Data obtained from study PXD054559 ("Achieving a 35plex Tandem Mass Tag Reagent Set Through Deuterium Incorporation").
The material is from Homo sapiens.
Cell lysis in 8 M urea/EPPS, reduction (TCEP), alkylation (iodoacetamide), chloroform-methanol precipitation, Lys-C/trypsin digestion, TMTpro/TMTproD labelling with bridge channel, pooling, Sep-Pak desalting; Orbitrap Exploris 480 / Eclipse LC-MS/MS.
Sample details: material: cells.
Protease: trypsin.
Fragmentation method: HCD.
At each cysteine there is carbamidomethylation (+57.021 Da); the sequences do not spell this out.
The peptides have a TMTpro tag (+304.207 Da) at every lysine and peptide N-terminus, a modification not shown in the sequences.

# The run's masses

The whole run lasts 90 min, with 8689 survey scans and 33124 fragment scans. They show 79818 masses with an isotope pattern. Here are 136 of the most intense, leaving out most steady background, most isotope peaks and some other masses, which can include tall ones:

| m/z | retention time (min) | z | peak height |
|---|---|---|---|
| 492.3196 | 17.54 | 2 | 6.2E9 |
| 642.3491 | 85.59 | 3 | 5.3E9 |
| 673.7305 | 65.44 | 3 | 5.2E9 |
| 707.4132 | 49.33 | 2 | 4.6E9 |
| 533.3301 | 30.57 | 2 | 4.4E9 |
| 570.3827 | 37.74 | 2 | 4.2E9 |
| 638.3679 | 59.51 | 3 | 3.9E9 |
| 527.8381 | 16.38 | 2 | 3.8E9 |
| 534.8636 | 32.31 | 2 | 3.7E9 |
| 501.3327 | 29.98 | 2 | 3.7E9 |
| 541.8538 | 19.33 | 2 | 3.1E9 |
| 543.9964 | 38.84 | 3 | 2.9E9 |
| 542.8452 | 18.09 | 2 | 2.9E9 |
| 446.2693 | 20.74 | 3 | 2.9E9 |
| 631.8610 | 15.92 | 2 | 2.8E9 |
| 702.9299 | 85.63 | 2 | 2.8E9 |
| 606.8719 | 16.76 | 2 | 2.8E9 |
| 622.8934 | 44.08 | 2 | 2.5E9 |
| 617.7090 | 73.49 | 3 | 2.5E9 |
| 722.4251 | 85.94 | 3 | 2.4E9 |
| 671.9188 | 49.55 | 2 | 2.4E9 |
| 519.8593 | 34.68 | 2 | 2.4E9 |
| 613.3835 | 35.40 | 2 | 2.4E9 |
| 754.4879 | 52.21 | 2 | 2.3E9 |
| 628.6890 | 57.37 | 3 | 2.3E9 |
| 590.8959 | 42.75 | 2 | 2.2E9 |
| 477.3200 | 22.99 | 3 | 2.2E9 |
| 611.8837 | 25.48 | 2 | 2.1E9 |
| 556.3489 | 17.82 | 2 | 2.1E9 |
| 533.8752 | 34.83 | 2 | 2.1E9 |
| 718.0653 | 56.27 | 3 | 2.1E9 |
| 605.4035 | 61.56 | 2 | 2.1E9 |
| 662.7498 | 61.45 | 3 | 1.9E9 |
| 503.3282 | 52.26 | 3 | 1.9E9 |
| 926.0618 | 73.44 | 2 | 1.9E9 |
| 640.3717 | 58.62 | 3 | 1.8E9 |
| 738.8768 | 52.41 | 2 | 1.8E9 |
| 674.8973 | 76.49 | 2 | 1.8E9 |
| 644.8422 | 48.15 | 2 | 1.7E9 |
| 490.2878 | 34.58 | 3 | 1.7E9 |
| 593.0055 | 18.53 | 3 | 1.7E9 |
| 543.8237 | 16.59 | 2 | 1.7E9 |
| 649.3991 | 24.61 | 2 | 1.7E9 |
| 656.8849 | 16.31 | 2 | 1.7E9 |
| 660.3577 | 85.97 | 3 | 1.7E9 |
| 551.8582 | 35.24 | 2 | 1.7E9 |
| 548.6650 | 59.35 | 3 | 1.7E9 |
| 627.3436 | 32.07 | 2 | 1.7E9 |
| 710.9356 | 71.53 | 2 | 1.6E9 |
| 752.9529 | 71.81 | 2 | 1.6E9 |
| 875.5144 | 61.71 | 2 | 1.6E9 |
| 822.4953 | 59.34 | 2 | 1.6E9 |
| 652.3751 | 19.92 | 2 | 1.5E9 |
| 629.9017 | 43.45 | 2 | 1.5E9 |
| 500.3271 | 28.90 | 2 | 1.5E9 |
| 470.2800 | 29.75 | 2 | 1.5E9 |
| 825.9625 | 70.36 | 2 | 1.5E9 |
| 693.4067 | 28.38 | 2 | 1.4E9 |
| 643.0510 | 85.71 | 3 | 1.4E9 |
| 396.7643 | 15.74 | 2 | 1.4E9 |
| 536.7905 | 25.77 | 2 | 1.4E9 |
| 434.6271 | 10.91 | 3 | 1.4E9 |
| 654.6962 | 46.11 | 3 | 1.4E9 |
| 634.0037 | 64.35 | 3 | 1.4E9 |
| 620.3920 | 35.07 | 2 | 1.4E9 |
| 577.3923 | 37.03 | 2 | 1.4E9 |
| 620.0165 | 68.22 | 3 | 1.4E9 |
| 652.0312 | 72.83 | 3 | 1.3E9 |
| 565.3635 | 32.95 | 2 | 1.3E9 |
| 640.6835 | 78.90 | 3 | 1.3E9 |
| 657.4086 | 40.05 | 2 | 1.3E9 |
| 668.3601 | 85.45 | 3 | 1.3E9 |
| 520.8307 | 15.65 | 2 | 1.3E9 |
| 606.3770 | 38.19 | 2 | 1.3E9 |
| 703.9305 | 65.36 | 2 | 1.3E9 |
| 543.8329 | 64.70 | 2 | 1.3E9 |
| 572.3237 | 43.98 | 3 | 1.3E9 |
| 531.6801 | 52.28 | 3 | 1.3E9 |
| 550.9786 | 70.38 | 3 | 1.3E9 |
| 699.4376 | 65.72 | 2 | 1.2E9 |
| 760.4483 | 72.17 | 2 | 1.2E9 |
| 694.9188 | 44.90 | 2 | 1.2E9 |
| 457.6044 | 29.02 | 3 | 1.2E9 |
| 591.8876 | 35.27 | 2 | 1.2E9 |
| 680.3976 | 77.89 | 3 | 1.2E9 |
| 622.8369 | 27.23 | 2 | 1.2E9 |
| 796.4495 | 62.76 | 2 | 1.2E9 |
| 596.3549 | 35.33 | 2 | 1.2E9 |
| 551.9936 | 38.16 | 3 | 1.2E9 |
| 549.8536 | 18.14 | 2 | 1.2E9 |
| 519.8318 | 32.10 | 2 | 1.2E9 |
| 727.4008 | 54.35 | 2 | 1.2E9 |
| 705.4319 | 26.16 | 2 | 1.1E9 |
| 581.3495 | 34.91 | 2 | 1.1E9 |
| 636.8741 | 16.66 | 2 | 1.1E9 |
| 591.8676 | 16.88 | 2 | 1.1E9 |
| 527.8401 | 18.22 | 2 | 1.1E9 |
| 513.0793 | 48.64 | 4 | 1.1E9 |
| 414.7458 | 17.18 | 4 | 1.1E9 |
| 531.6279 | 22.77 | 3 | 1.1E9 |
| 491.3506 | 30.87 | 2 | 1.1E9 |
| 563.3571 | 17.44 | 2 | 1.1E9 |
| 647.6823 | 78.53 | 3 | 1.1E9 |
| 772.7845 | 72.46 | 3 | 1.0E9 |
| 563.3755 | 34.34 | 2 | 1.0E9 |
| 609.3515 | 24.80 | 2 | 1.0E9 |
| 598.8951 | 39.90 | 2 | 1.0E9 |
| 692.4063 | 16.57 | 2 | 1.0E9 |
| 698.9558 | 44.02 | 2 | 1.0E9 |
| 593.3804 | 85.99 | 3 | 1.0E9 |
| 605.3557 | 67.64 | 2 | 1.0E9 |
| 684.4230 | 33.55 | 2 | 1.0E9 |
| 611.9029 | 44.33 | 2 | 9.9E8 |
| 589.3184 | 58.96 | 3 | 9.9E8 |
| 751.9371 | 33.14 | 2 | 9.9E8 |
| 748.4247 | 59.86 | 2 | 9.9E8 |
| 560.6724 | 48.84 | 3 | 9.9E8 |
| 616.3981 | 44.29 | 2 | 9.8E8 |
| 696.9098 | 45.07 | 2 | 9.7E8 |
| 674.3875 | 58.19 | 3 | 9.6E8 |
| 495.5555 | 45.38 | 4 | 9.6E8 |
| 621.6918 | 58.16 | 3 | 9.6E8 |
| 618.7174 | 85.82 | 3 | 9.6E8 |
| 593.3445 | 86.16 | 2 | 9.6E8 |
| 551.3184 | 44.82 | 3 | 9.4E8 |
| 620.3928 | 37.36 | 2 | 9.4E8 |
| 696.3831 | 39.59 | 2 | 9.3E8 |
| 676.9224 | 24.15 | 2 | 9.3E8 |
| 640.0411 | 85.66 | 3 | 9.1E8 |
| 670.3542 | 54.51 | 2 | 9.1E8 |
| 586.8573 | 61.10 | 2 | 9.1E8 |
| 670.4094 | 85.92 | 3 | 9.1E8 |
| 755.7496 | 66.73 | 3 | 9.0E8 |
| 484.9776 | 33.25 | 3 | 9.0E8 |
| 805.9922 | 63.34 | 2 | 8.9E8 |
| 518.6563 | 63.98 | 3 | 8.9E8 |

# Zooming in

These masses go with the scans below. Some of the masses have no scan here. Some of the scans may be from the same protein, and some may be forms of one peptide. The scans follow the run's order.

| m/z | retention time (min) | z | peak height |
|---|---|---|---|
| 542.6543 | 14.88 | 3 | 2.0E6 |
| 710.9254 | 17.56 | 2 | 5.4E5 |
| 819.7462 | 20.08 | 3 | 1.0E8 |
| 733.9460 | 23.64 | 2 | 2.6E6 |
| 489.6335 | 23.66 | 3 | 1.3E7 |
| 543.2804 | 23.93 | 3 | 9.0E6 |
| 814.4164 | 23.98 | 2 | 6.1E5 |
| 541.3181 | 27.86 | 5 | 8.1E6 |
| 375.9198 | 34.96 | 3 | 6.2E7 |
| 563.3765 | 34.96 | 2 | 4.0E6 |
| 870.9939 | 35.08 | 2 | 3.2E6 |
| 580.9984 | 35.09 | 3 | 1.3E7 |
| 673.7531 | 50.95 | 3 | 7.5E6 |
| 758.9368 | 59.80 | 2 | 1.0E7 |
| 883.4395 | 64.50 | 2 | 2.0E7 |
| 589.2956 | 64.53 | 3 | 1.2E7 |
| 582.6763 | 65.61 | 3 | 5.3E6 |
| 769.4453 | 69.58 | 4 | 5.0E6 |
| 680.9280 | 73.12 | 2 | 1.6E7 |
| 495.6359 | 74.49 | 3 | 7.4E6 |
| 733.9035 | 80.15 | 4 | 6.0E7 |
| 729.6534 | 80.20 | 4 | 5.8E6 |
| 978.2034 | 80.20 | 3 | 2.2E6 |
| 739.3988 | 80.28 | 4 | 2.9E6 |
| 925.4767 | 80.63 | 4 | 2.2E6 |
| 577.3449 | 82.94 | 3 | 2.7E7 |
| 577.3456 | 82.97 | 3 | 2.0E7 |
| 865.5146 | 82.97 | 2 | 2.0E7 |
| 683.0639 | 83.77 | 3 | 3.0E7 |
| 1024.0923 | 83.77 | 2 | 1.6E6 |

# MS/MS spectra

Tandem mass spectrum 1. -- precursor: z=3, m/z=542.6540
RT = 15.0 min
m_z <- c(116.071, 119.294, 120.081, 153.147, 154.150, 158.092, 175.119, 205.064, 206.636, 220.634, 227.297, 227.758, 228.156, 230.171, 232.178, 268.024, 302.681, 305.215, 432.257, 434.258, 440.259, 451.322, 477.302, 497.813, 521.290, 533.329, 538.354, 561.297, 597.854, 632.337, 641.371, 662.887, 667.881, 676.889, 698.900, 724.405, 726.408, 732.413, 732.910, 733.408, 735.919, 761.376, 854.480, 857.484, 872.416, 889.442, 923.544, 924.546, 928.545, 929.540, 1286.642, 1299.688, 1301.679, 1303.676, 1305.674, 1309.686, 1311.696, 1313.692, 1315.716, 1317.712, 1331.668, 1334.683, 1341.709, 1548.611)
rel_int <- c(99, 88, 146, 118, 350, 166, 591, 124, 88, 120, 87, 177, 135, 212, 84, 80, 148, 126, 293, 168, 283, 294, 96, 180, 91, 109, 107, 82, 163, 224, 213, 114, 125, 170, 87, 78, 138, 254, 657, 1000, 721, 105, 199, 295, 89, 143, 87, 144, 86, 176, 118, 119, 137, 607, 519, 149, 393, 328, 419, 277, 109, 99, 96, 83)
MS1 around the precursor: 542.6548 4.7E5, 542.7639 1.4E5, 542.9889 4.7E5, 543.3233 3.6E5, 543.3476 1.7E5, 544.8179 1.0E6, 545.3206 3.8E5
Suggested sequence: KQEAESAVR
Conf.: 99%
From: DnaJ homolog subfamily C member 11 (DNAJC11, Q9NVH1)
Peak assignments:
158.092	y1-NH3
175.119	y1
305.215	whole tag
432.257	y4
497.813	b3++
533.329	b4++
561.297	y5
597.854	b5++
632.337	y6
641.371	b6++
667.881	b7-H2O++
676.889	b7++
726.408	b8++
761.376	y7
872.416	y8-NH3
889.442	y8

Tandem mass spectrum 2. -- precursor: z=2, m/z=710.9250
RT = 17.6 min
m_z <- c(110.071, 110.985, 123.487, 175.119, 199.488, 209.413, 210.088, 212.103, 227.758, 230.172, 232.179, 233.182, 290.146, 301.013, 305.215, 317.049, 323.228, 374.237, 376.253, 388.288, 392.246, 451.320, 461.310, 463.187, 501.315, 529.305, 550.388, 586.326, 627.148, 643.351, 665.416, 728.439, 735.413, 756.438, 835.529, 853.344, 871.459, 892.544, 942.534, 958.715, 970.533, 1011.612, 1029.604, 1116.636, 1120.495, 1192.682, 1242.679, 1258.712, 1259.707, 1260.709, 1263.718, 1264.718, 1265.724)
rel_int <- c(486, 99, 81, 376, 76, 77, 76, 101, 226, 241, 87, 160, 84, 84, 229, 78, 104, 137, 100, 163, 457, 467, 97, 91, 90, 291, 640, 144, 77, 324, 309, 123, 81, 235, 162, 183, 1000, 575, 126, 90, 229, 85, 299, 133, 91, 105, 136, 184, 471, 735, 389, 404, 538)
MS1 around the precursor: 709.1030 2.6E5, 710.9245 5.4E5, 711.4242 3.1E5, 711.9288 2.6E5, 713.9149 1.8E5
Suggested sequence: SHGGIDVK
Conf.: 99%
From: Putative phospholipase B-like 2 (PLBD2, Q8NHP8)
Peak assignments:
110.071	imm. H
305.215	whole tag
392.246	b1
451.320	y1
501.315	a2
529.305	b2
550.388	y2
586.326	b3
643.351	b4
665.416	y3
728.439	a5
756.438	b5
835.529	y5
871.459	b6
892.544	y6
942.534	a7
970.533	b7
1029.604	y7

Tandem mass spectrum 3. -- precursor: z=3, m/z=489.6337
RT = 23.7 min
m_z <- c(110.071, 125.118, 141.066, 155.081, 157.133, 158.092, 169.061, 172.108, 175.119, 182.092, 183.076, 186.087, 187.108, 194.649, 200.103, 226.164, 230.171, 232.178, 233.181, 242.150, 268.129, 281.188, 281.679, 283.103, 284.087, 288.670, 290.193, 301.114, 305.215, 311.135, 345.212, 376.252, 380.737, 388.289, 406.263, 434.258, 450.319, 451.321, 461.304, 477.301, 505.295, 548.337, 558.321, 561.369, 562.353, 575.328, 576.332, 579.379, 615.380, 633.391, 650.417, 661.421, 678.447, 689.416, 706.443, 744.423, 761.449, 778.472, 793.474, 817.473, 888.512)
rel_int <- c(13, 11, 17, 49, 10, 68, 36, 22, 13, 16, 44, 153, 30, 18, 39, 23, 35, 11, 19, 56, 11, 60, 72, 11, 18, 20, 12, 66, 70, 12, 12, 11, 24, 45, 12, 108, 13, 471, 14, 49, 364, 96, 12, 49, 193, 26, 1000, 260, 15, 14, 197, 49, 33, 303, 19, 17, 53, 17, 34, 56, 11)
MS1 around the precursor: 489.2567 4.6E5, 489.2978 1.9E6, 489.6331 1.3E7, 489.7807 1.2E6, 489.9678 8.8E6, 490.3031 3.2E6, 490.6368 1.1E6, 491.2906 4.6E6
Suggested sequence: EAALQAQK
Conf.: 99%
From: Serine/threonine-protein kinase SMG1 (SMG1, Q96Q15)
Peak assignments:
172.108	internal QA-CO
200.103	internal QA
226.164	y1++
242.150	internal LQ
281.679	y2-NH3++
290.193	y2++
305.215	whole tag
406.263	a1
434.258	b1
451.321	y1
477.301	a2
505.295	b2
548.337	a3
558.321	b3-H2O
561.369	y2-H2O
562.353	y2-NH3
576.332	b3
579.379	y2
633.391	y3-NH3
650.417	y3
661.421	a4
689.416	b4
761.449	y4-NH3
778.472	y4
817.473	b5
888.512	b6

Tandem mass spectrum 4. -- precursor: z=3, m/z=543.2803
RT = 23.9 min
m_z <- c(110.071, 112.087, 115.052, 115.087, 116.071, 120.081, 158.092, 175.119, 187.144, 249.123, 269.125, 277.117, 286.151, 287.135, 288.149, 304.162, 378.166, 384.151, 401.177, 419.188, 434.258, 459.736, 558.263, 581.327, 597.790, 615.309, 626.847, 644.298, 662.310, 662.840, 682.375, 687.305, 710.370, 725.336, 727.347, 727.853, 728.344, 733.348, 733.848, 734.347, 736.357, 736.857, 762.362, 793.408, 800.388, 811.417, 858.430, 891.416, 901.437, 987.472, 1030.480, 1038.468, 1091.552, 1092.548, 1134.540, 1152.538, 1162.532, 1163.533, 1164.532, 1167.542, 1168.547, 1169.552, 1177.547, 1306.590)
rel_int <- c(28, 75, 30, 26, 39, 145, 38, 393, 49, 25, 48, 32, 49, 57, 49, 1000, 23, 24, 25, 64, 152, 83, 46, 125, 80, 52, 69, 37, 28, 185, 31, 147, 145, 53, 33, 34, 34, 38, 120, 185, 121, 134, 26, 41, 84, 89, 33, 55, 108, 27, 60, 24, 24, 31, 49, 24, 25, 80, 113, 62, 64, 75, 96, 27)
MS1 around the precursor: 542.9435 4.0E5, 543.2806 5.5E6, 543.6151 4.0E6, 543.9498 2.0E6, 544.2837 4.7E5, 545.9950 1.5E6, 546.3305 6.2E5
Suggested sequence: EFETIERDER
Conf.: 99%
From: Cleavage and polyadenylation specificity factor subunit 1 (CPSF1, Q10570)
Peak assignments:
112.087	imm. R-NH3
120.081	imm. F
158.092	y1-NH3
175.119	y1
249.123	internal FE-CO
277.117	internal FE
286.151	y2-H2O
287.135	y2-NH3
288.149	y4++
304.162	y2
378.166	internal FET
401.177	y3-H2O
419.188	y3
434.258	b1
459.736	y7++
558.263	y4-NH3
581.327	b2
597.790	y9++
662.840	b8++
682.375	a3
687.305	y5-NH3
710.370	b3
793.408	b4-H2O
800.388	y6-NH3
811.417	b4
901.437	y7-NH3
1030.480	y8-NH3
1177.547	y9-NH3

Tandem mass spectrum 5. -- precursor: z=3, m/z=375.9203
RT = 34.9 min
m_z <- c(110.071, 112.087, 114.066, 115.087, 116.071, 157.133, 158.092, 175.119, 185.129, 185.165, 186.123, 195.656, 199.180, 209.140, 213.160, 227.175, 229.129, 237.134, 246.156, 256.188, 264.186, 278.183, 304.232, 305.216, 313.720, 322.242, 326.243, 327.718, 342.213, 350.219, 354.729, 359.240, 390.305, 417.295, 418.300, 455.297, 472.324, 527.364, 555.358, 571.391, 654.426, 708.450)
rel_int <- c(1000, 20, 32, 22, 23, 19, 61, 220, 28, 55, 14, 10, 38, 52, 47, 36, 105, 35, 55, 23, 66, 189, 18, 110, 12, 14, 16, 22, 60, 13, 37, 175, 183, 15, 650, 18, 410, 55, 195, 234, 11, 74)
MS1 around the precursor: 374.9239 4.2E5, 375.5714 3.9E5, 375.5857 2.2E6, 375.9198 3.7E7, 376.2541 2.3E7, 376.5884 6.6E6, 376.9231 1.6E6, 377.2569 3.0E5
Suggested sequence: IHVILAR
Conf.: 99%
From: Phosphatidylcholine transfer protein (PCTP, Q9UKL6)
Peak assignments:
110.071	imm. H
112.087	imm. R-NH3
157.133	internal LA-CO
158.092	y1-NH3
175.119	y1
185.129	internal LA
185.165	internal VI-CO
199.180	internal IL-CO
209.140	internal HV-CO
213.160	internal VI
227.175	internal IL
229.129	y2-NH3
237.134	internal HV
246.156	y2
278.183	b2++
305.216	whole tag
326.243	internal VIL
327.718	b3++
342.213	y3-NH3
350.219	internal HVI
354.729	y6++
359.240	y3
390.305	a1
418.300	b1
455.297	y4-NH3
472.324	y4
527.364	a2
555.358	b2
571.391	y5
654.426	b3
708.450	y6

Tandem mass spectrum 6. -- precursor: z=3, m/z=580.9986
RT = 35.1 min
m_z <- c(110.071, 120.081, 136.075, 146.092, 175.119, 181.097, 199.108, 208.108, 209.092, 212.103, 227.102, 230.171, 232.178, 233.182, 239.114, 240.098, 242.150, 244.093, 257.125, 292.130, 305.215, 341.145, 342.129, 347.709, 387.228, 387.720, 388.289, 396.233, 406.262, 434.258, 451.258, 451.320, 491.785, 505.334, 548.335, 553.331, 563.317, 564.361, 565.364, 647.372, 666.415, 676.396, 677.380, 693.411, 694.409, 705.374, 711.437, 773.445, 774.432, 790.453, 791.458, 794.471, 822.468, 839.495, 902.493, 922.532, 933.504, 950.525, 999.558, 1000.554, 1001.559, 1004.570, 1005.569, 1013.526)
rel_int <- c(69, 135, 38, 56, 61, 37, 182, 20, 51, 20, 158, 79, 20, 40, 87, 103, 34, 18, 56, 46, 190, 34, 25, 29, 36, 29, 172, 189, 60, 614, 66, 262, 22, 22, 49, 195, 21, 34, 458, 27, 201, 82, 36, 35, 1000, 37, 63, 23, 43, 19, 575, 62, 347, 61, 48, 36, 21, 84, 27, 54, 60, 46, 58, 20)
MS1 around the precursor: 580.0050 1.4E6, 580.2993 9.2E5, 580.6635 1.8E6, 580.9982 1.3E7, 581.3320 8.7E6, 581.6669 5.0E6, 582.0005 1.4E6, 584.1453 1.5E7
Suggested sequence: EFIQQPENK
Conf.: 99%
From: Serine/threonine-protein kinase SMG1 (SMG1, Q96Q15)
Peak assignments:
120.081	imm. F
199.108	internal PE-CO
209.092	internal PE-H2O
227.102	internal PE
242.150	internal IQ
244.093	internal EN
257.125	internal QQ
305.215	whole tag
341.145	internal PEN
347.709	y3++
387.228	y4-H2O++
387.720	y4-NH3++
396.233	y4++
406.262	a1
434.258	b1
451.258	y5-H2O++
451.320	y1
548.335	y2-NH3
553.331	a2
563.317	b2-H2O
565.364	y2
666.415	a3
676.396	b3-H2O
677.380	y3-NH3
694.409	b3
773.445	y4-H2O
774.432	y4-NH3
791.458	y4
794.471	a4
822.468	b4
902.493	y5-NH3
922.532	a5
933.504	b5-NH3
950.525	b5

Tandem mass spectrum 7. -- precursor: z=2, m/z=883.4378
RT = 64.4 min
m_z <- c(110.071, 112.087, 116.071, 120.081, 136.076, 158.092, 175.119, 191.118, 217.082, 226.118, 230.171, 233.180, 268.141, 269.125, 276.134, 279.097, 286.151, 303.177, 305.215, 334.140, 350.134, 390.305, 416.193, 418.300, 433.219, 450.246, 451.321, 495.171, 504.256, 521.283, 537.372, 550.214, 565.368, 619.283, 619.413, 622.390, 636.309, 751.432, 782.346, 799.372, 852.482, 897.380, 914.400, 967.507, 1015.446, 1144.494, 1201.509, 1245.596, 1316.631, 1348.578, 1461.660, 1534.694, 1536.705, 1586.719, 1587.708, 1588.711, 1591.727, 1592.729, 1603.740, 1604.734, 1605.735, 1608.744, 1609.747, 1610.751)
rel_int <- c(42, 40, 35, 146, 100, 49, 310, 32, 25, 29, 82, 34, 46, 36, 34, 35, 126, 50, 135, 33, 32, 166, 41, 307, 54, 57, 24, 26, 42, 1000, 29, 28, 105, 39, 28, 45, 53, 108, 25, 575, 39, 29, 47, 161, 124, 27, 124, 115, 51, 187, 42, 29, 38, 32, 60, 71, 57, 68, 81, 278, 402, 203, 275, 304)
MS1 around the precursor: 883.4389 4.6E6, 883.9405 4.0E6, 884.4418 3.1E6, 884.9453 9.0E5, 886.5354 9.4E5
Suggested sequence: LFGETDYDAFQR
Conf.: 99%
From: Pre-mRNA-splicing factor 18 (PRPF18, Q99633)
Peak assignments:
112.087	imm. R-NH3
120.081	imm. F
136.076	imm. Y
158.092	y1-NH3
175.119	y1
217.082	internal TD
276.134	internal FQ
279.097	internal DY
286.151	y2-NH3
303.177	y2
305.215	whole tag
334.140	internal FGE
350.134	internal YDA
390.305	a1
418.300	b1
433.219	y3-NH3
450.246	y3
495.171	internal TDYD
504.256	y4-NH3
521.283	y4
537.372	a2
565.368	b2
619.283	y5-NH3
622.390	b3
636.309	y5
751.432	b4
782.346	y6-NH3
799.372	y6
852.482	b5
897.380	y7-NH3
914.400	y7
967.507	b6
1015.446	y8
1144.494	y9
1201.509	y10
1245.596	b8
1316.631	b9
1348.578	y11

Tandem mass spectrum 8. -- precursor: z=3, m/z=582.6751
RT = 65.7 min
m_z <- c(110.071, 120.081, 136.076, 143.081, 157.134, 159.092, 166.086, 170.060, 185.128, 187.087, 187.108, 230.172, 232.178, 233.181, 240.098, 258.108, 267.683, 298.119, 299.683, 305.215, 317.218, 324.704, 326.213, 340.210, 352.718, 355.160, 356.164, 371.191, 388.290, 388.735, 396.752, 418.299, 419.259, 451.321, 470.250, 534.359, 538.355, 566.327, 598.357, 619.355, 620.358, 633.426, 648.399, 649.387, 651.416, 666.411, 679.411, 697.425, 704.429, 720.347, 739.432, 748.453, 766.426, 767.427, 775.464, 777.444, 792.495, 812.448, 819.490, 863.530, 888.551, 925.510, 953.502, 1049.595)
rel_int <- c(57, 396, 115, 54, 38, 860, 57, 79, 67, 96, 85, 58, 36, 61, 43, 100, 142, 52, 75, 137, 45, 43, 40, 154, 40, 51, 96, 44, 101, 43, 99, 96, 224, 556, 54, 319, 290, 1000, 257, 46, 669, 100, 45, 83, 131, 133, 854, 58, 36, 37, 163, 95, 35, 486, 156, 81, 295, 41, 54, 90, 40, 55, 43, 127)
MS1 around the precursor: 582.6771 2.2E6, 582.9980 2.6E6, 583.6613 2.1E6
Suggested sequence: NFILAADVM[Oxidation]K
Conf.: 99%
From: Cleavage and polyadenylation specificity factor subunit 1 (CPSF1, Q10570)
Peak assignments:
120.081	imm. F
143.081	internal AA
157.134	internal LA-CO
185.128	internal LA
258.108	internal AAD
267.683	y2-CH4SO++
299.683	y2++
305.215	whole tag
371.191	internal LAAD
419.259	b1
451.321	y1
534.359	y2-CH4SO
566.327	b2
598.357	y2
633.426	y3-CH4SO
651.416	a3
679.411	b3
697.425	y3
748.453	y4-CH4SO
775.464	b4-NH3
792.495	b4
812.448	y4
819.490	y5-CH4SO
863.530	b5
1049.595	b7

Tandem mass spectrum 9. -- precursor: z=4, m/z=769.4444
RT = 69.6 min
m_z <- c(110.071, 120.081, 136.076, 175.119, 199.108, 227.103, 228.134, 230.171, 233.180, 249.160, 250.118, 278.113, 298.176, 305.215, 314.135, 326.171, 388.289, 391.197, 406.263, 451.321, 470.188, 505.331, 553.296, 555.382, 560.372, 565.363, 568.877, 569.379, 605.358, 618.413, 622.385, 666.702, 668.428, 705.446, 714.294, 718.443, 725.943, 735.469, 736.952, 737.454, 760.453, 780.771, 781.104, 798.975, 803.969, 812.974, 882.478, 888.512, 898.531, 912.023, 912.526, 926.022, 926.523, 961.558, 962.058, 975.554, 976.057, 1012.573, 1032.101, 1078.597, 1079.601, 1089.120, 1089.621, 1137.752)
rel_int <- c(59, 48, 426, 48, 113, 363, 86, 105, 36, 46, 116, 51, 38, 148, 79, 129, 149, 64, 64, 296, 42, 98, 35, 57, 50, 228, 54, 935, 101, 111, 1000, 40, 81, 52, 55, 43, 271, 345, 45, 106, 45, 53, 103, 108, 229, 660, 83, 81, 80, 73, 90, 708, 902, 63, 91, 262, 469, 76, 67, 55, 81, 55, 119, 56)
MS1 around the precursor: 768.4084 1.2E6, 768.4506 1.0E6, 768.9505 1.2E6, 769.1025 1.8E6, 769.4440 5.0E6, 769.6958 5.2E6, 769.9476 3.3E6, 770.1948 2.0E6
Suggested sequence: TVLSKPTDSSPEVINYLGNK
Conf.: 99%
From: Serine/threonine-protein kinase SMG1 (SMG1, Q96Q15)
Peak assignments:
136.076	imm. Y
199.108	internal PT
227.103	internal PE
228.134	internal IN
250.118	internal NY-CO
278.113	internal NY
305.215	whole tag
314.135	internal PTD
326.171	internal PEV
391.197	internal INY
406.263	b1
451.321	y1
505.331	b2
553.296	internal PEVIN
560.372	b5-H2O++
565.363	y2
569.379	b5++
605.358	y3-NH3
618.413	b3
622.385	y3
668.428	b7++
705.446	b4
718.443	y4-NH3
725.943	b8++
735.469	y4
760.453	b9-H2O++
803.969	b10-H2O++
812.974	b10++
898.531	y5
926.022	b12++
926.523	b12++ isotope
975.554	b13++
976.057	b13++ isotope
1012.573	y6
1032.101	b14++
1089.120	b15++
1089.621	b15++ isotope
1137.752	b5

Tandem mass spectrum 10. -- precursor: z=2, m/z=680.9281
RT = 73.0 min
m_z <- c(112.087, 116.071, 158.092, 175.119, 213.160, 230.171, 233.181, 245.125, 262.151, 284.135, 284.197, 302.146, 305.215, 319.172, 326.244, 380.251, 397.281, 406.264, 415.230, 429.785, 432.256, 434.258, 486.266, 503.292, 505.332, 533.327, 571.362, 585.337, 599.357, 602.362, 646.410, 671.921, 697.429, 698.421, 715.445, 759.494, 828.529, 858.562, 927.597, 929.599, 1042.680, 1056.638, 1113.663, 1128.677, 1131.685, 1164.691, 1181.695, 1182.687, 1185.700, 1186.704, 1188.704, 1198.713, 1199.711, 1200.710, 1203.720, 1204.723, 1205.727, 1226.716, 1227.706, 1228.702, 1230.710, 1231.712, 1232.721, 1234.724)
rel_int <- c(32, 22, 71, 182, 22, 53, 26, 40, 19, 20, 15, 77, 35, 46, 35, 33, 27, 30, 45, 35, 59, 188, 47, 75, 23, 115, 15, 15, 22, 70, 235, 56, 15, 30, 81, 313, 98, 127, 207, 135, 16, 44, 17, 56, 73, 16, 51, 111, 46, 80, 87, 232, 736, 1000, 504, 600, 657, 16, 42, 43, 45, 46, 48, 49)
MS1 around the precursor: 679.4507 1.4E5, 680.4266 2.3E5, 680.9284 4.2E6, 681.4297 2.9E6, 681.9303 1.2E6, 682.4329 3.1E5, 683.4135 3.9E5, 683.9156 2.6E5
Suggested sequence: EVLLVALGSR
Conf.: 99%
From: Cleavage and polyadenylation specificity factor subunit 1 (CPSF1, Q10570)
Peak assignments:
112.087	imm. R-NH3
158.092	y1-NH3
175.119	y1
245.125	y2-NH3
262.151	y2
284.197	internal LVA
302.146	y3-NH3
305.215	whole tag
319.172	y3
326.244	internal VLL
397.281	internal LLVA
406.264	a1
415.230	y4-NH3
432.256	y4
434.258	b1
486.266	y5-NH3
503.292	y5
505.332	a2
533.327	b2
585.337	y6-NH3
602.362	y6
646.410	b3
671.921	parent-H2O++
697.429	y7-H2O
698.421	y7-NH3
715.445	y7
759.494	b4
828.529	y8
858.562	b5
927.597	y9
929.599	b6
1042.680	b7

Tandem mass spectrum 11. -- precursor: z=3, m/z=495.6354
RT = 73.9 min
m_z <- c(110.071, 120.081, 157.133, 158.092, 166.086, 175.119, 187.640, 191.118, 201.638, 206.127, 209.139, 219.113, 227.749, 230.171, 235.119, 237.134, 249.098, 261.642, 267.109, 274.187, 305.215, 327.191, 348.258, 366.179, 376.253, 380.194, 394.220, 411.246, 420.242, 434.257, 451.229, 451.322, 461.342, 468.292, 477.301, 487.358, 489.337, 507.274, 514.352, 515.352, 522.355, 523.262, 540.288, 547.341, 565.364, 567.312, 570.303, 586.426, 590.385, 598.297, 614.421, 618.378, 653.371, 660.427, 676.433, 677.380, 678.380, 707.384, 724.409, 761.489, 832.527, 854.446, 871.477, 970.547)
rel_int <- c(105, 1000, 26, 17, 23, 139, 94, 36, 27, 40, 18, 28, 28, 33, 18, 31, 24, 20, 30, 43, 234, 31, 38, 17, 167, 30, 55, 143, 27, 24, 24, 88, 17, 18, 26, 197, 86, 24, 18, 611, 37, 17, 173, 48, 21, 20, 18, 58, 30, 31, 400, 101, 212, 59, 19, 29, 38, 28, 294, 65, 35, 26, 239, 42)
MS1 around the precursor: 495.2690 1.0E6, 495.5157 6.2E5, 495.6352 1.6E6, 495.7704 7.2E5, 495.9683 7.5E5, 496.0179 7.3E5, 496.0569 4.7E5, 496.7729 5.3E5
Suggested sequence: PIVFALEHVR
Conf.: 99%
From: Serine/threonine-protein kinase SMG1 (SMG1, Q96Q15)
Peak assignments:
110.071	imm. H
120.081	imm. F
158.092	y1-NH3
175.119	y1
191.118	internal FA-CO
206.127	y3++
209.139	internal HV-CO
219.113	internal FA
237.134	internal HV
249.098	internal EH-H2O
261.642	y4-H2O++
267.109	internal EH
274.187	y2
305.215	whole tag
327.191	y5++
366.179	internal EHV
380.194	internal LEH
394.220	y3-NH3
411.246	y3
451.229	internal ALEH
487.358	a2
515.352	b2
523.262	y4-NH3
540.288	y4
586.426	a3
614.421	b3
653.371	y5
707.384	y6-NH3
724.409	y6
761.489	b4
832.527	b5
854.446	y7-NH3
871.477	y7
970.547	y8

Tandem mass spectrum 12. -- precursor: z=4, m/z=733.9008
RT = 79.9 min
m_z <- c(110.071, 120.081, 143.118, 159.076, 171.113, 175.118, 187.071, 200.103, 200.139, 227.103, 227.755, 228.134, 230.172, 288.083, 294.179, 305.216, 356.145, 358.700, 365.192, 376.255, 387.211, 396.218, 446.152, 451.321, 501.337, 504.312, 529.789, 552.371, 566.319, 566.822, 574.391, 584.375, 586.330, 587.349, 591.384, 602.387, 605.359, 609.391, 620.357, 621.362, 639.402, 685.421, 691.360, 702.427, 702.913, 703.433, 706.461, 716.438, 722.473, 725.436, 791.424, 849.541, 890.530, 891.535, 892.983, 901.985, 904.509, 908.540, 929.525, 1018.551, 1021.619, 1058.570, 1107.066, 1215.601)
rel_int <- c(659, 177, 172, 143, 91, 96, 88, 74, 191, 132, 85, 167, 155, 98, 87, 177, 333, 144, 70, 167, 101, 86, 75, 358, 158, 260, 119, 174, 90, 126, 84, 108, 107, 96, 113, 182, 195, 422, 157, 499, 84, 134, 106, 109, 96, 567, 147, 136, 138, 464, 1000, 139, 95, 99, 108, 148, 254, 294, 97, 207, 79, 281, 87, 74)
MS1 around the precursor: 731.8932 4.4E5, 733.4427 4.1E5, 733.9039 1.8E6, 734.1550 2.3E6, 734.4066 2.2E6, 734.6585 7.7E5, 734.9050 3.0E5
Suggested sequence: AQTEGINISEEALNHLGEIGTK
Conf.: 99%
From: RuvB-like 1 (RUVBL1, Q9Y265)
Peak assignments:
110.071	imm. H
305.216	whole tag
365.192	internal LNH
376.255	b1
451.321	y1
504.312	b2
552.371	y2
587.349	b3-H2O
591.384	y3-H2O
605.359	b3
609.391	y3
722.473	y4
791.424	b5
890.530	y6-H2O
891.535	y6-H2O isotope
904.509	b6
908.540	y6
1018.551	b7
1021.619	y7

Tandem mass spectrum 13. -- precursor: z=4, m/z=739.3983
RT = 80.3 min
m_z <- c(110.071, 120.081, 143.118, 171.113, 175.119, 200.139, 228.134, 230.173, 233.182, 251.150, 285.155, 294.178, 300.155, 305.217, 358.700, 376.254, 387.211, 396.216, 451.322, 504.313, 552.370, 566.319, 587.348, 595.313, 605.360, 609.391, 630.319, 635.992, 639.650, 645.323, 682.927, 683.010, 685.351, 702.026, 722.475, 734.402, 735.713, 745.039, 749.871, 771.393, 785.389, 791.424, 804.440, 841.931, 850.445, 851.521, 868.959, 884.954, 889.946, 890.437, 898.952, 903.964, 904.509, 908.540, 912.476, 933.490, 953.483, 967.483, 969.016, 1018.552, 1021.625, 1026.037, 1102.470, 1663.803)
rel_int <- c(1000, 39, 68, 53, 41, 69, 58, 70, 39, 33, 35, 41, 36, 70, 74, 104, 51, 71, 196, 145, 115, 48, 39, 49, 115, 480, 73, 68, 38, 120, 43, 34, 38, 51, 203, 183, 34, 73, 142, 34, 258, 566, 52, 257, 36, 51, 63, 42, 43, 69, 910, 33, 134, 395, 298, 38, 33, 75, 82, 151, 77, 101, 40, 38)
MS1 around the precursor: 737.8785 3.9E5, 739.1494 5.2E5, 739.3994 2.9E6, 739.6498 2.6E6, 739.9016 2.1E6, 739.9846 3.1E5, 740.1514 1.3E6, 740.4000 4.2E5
Against scan 12, this peptide measures about 21.99 Da heavier. Shared peaks include that scan's b6, b7, y1, y2, y3, y4, y6 and y7.
Suggested sequence: AQTEGINISEEALNHLGEIGTK with a sodium ion in place of a proton (+21.982 Da) (unlocalised)
Conf.: 90%
From: RuvB-like 1 (RUVBL1, Q9Y265)
Peak assignments:
110.071	imm. H
143.118	internal GI-CO
171.113	internal GI
200.139	internal IN-CO
228.134	internal IN
251.150	internal HL
285.155	internal GIN
300.155	internal EGI
305.217	whole tag
376.254	b1
451.322	y1
504.313	b2
552.370	y2
587.348	b3-H2O
605.360	b3
609.391	y3
722.475	y4
734.402	b4
791.424	b5
851.521	y5
868.959	y13++
903.964	y14-NH3++
904.509	b6
908.540	y6
912.476	y14++
967.483	b15++
969.016	y15++
1018.552	b7
1021.625	y7
1026.037	y16++

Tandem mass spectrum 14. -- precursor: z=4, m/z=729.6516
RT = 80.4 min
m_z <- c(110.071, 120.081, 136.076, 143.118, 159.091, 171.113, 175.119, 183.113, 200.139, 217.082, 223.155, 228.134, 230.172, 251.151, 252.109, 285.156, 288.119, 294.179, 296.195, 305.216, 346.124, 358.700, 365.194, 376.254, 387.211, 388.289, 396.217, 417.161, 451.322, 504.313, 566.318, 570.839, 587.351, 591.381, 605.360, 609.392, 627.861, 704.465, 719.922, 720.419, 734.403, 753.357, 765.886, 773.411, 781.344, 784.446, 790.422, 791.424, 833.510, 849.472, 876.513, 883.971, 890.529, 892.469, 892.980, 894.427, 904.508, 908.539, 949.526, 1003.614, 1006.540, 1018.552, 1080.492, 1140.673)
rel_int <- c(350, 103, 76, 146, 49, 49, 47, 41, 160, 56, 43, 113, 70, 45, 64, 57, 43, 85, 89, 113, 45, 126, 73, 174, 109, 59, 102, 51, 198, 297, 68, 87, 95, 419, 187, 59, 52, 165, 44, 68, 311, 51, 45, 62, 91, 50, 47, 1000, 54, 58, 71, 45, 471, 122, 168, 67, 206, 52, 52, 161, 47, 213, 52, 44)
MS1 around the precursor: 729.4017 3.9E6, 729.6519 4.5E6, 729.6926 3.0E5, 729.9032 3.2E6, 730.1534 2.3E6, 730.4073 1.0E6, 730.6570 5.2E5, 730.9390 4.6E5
Suggested sequence: AQTEGINISEEALN[Ammonia-loss]HLGEIGTK
Conf.: 35%
From: RuvB-like 1 (RUVBL1, Q9Y265), if the peptide is right
Peak assignments:
110.071	imm. H
143.118	internal GI-CO
171.113	internal GI
200.139	internal IN-CO
217.082	internal SE
223.155	internal HL-CO
228.134	internal IN
251.151	internal HL
285.156	internal GIN
288.119	internal TEG
296.195	y3-H2O++
305.216	whole tag
346.124	internal SEE
376.254	b1
417.161	internal SEEA
451.322	y1
504.313	b2
570.839	y8-H2O++
587.351	b3-H2O
591.381	y3-H2O
605.360	b3
609.392	y3
704.465	y4-H2O
720.419	y11++
734.403	b4
773.411	b5-H2O
791.424	b5
833.510	y5-H2O
876.513	a6
883.971	y14-H2O++
890.529	y6-H2O
892.980	y14++
904.508	b6
908.539	y6
949.526	y15++
1003.614	y7-H2O
1006.540	y16++
1018.552	b7
1140.673	y8-H2O

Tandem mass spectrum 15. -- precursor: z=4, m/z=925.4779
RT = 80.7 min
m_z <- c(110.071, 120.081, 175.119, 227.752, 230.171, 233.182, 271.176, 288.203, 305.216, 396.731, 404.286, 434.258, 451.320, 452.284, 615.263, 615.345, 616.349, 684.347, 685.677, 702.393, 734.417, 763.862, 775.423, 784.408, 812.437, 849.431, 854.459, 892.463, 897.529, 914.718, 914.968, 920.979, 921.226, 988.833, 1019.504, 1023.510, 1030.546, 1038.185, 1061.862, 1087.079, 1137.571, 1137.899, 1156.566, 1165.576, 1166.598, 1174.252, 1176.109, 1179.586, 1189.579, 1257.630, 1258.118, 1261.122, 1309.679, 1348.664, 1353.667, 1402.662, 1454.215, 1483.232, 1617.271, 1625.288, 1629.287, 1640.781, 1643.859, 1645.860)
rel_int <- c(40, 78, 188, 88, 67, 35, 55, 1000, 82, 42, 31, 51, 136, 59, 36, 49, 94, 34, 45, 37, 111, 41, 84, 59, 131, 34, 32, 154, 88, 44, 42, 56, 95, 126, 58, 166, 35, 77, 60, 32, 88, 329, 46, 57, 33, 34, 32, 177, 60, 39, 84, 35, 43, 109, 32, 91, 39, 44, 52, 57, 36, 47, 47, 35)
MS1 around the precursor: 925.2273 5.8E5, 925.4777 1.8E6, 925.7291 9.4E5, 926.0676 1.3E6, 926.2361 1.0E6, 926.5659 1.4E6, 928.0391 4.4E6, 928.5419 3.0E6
Suggested sequence: ETTRPFSN[Deamidated]ECLGTTRPVVPIDSSDFALDIR
Conf.: 30%
Runners-up: ETTRPFSNECLGTTRPVVPIDSSDFALDIR as its M+1 isotope, probability 5%
From: Peptidyl-glycine alpha-amidating monooxygenase (PAM, P19021), if the peptide is right
Peak assignments for the leading candidate:
120.081	imm. F
175.119	y1
271.176	y2-NH3
288.203	y2
305.216	whole tag
396.731	b4++
434.258	b1
615.263	internal PIDSSD
684.347	b9++
734.417	y6
775.423	b4-NH3
784.408	b18+++
849.431	y7
854.459	b20+++
920.979	parent-H2O++++
921.226	parent-NH3++++
1019.504	b15-H2O++
1023.510	y9
1038.185	b25+++
1061.862	b26+++
1137.899	b28+++
1166.598	y21++
1176.109	b18++
1348.664	y12
1454.215	y26++
1483.232	b24++
1640.781	b11
1643.859	y15

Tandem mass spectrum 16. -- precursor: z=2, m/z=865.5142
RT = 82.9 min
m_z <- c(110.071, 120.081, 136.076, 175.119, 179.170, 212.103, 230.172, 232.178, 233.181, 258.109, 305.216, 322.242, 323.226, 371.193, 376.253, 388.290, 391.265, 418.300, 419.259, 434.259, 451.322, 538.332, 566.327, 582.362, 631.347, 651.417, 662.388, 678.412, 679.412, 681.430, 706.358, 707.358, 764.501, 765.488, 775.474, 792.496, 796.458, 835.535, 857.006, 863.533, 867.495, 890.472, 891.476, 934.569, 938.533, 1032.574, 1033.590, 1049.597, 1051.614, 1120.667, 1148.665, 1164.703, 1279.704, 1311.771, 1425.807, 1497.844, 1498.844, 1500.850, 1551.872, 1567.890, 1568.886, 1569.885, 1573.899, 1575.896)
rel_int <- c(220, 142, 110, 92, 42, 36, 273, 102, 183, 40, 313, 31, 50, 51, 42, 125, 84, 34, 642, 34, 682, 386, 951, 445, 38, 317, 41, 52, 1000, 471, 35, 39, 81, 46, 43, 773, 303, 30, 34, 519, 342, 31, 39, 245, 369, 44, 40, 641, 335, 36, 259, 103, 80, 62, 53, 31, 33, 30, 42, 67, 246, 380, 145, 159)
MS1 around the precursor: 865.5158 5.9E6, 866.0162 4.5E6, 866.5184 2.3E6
Against scan 8, the neutral mass is about 15.99 Da lighter. Recurring here: scan 8's b1, b2, b3, b4, b5, b7 and y1. Shifted by that mass: scan 8's y2 to 582.362, y3 to 681.430, y4 to 796.458.
Suggested sequence: NFILAADVMK
Conf.: 99%
From: Cleavage and polyadenylation specificity factor subunit 1 (CPSF1, Q10570)
Peak assignments:
120.081	imm. F
258.109	internal AAD
305.216	whole tag
371.193	internal LAAD
391.265	a1
419.259	b1
451.322	y1
538.332	a2
566.327	b2
582.362	y2
651.417	a3
662.388	b3-NH3
679.412	b3
681.430	y3
764.501	a4
775.474	b4-NH3
792.496	b4
796.458	y4
835.535	a5
857.006	parent-NH3++
863.533	b5
867.495	y5
934.569	b6
938.533	y6
1032.574	b7-NH3
1049.597	b7
1051.614	y7
1120.667	a8
1148.665	b8
1164.703	y8
1279.704	b9
1311.771	y9

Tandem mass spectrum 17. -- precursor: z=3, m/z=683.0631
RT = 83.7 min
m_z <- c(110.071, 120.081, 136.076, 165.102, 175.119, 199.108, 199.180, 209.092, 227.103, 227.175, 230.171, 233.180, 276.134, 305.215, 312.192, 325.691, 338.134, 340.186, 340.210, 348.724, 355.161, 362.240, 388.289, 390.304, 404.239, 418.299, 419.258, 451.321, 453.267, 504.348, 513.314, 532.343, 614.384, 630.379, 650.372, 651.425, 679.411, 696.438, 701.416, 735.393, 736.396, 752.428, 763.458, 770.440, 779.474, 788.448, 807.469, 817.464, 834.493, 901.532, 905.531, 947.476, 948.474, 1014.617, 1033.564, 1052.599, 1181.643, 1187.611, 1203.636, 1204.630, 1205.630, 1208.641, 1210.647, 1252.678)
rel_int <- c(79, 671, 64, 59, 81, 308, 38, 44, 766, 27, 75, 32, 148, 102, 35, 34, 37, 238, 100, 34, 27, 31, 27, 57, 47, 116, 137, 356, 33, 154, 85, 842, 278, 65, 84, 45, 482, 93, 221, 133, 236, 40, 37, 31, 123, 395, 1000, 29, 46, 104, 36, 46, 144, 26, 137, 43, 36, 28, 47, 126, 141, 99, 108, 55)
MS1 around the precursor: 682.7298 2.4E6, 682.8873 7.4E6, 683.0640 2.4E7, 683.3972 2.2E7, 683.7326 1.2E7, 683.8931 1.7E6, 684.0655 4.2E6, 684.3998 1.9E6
Suggested sequence: GGIFQPELLSSYK
Conf.: 99%
From: Unhealthy ribosome biogenesis protein 2 homolog (URB2, Q14146)
Peak assignments:
120.081	imm. F
136.076	imm. Y
199.108	internal PE-CO
199.180	internal LL-CO
209.092	internal PE-H2O
227.103	internal PE
227.175	internal LL
276.134	internal FQ
305.215	whole tag
338.134	internal SSY
340.186	internal PEL
355.161	internal QPE
362.240	b1
419.258	b2
451.321	y1
504.348	a3
532.343	b3
614.384	y2
679.411	b4
701.416	y3
770.440	y4-H2O
779.474	a5
788.448	y4
807.469	b5
901.532	y5
1014.617	y6
1033.564	b7

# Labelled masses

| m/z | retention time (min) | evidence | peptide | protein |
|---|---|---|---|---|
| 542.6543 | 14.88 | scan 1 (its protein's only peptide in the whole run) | KQEAESAVR | DNAJC11 (rests on one peptide) |
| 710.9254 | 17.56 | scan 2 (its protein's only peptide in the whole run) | SHGGIDVK | PLBD2 (rests on one peptide) |
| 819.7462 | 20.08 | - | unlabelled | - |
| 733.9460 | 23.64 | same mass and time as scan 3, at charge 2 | EAALQAQK | SMG1 |
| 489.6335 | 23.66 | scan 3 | EAALQAQK | SMG1 |
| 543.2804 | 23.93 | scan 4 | EFETIERDER | CPSF1 |
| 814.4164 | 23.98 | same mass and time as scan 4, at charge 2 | EFETIERDER | CPSF1 |
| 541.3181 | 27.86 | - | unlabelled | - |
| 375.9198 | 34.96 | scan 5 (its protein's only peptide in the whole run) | IHVILAR | PCTP (rests on one peptide) |
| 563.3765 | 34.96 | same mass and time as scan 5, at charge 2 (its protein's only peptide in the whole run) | IHVILAR | PCTP (rests on one peptide) |
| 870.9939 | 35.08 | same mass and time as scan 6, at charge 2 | EFIQQPENK | SMG1 |
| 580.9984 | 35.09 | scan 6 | EFIQQPENK | SMG1 |
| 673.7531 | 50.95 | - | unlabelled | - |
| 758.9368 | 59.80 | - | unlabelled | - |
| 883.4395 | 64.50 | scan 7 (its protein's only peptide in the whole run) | LFGETDYDAFQR | PRPF18 (rests on one peptide) |
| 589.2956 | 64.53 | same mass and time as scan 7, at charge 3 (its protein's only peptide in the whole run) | LFGETDYDAFQR | PRPF18 (rests on one peptide) |
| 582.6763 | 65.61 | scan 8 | NFILAADVM[Oxidation]K | CPSF1 |
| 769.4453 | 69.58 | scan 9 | TVLSKPTDSSPEVINYLGNK | SMG1 |
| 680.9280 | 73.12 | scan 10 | EVLLVALGSR | CPSF1 |
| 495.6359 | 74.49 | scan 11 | PIVFALEHVR | SMG1 |
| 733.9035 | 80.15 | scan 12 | AQTEGINISEEALNHLGEIGTK | RUVBL1 |
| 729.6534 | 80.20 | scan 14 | AQTEGINISEEALN[Ammonia-loss]HLGEIGTK (only a guess) | RUVBL1, if the peptide is right |
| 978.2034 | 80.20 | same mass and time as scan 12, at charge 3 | AQTEGINISEEALNHLGEIGTK | RUVBL1 |
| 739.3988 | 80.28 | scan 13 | AQTEGINISEEALNHLGEIGTK and a sodium ion in place of a proton (+21.982 Da), position not fixed by the fragments | RUVBL1 |
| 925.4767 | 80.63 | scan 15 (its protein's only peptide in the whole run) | ETTRPFSN[Deamidated]ECLGTTRPVVPIDSSDFALDIR (only a guess) | PAM, if the peptide is right (rests on one peptide) |
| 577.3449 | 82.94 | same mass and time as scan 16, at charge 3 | NFILAADVMK | CPSF1 |
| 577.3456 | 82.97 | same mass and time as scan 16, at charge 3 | NFILAADVMK | CPSF1 |
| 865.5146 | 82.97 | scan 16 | NFILAADVMK | CPSF1 |
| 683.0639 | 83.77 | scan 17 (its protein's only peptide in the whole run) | GGIFQPELLSSYK | URB2 (rests on one peptide) |
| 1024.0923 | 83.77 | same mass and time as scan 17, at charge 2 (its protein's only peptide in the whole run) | GGIFQPELLSSYK | URB2 (rests on one peptide) |

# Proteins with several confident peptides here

- Scans 3, 6, 9 and 11: 4 peptides of Serine/threonine-protein kinase SMG1 (SMG1, Q96Q15). These scans cover residues 174-182, 1170-1189, 2016-2025 and 2225-2232 of its 3661 residues.
- Scans 4, 8, 10 and 16: 3 peptides of Cleavage and polyadenylation specificity factor subunit 1 (CPSF1, Q10570). These scans cover residues 848-857, 1056-1065 and 1220-1229 of its 1443 residues.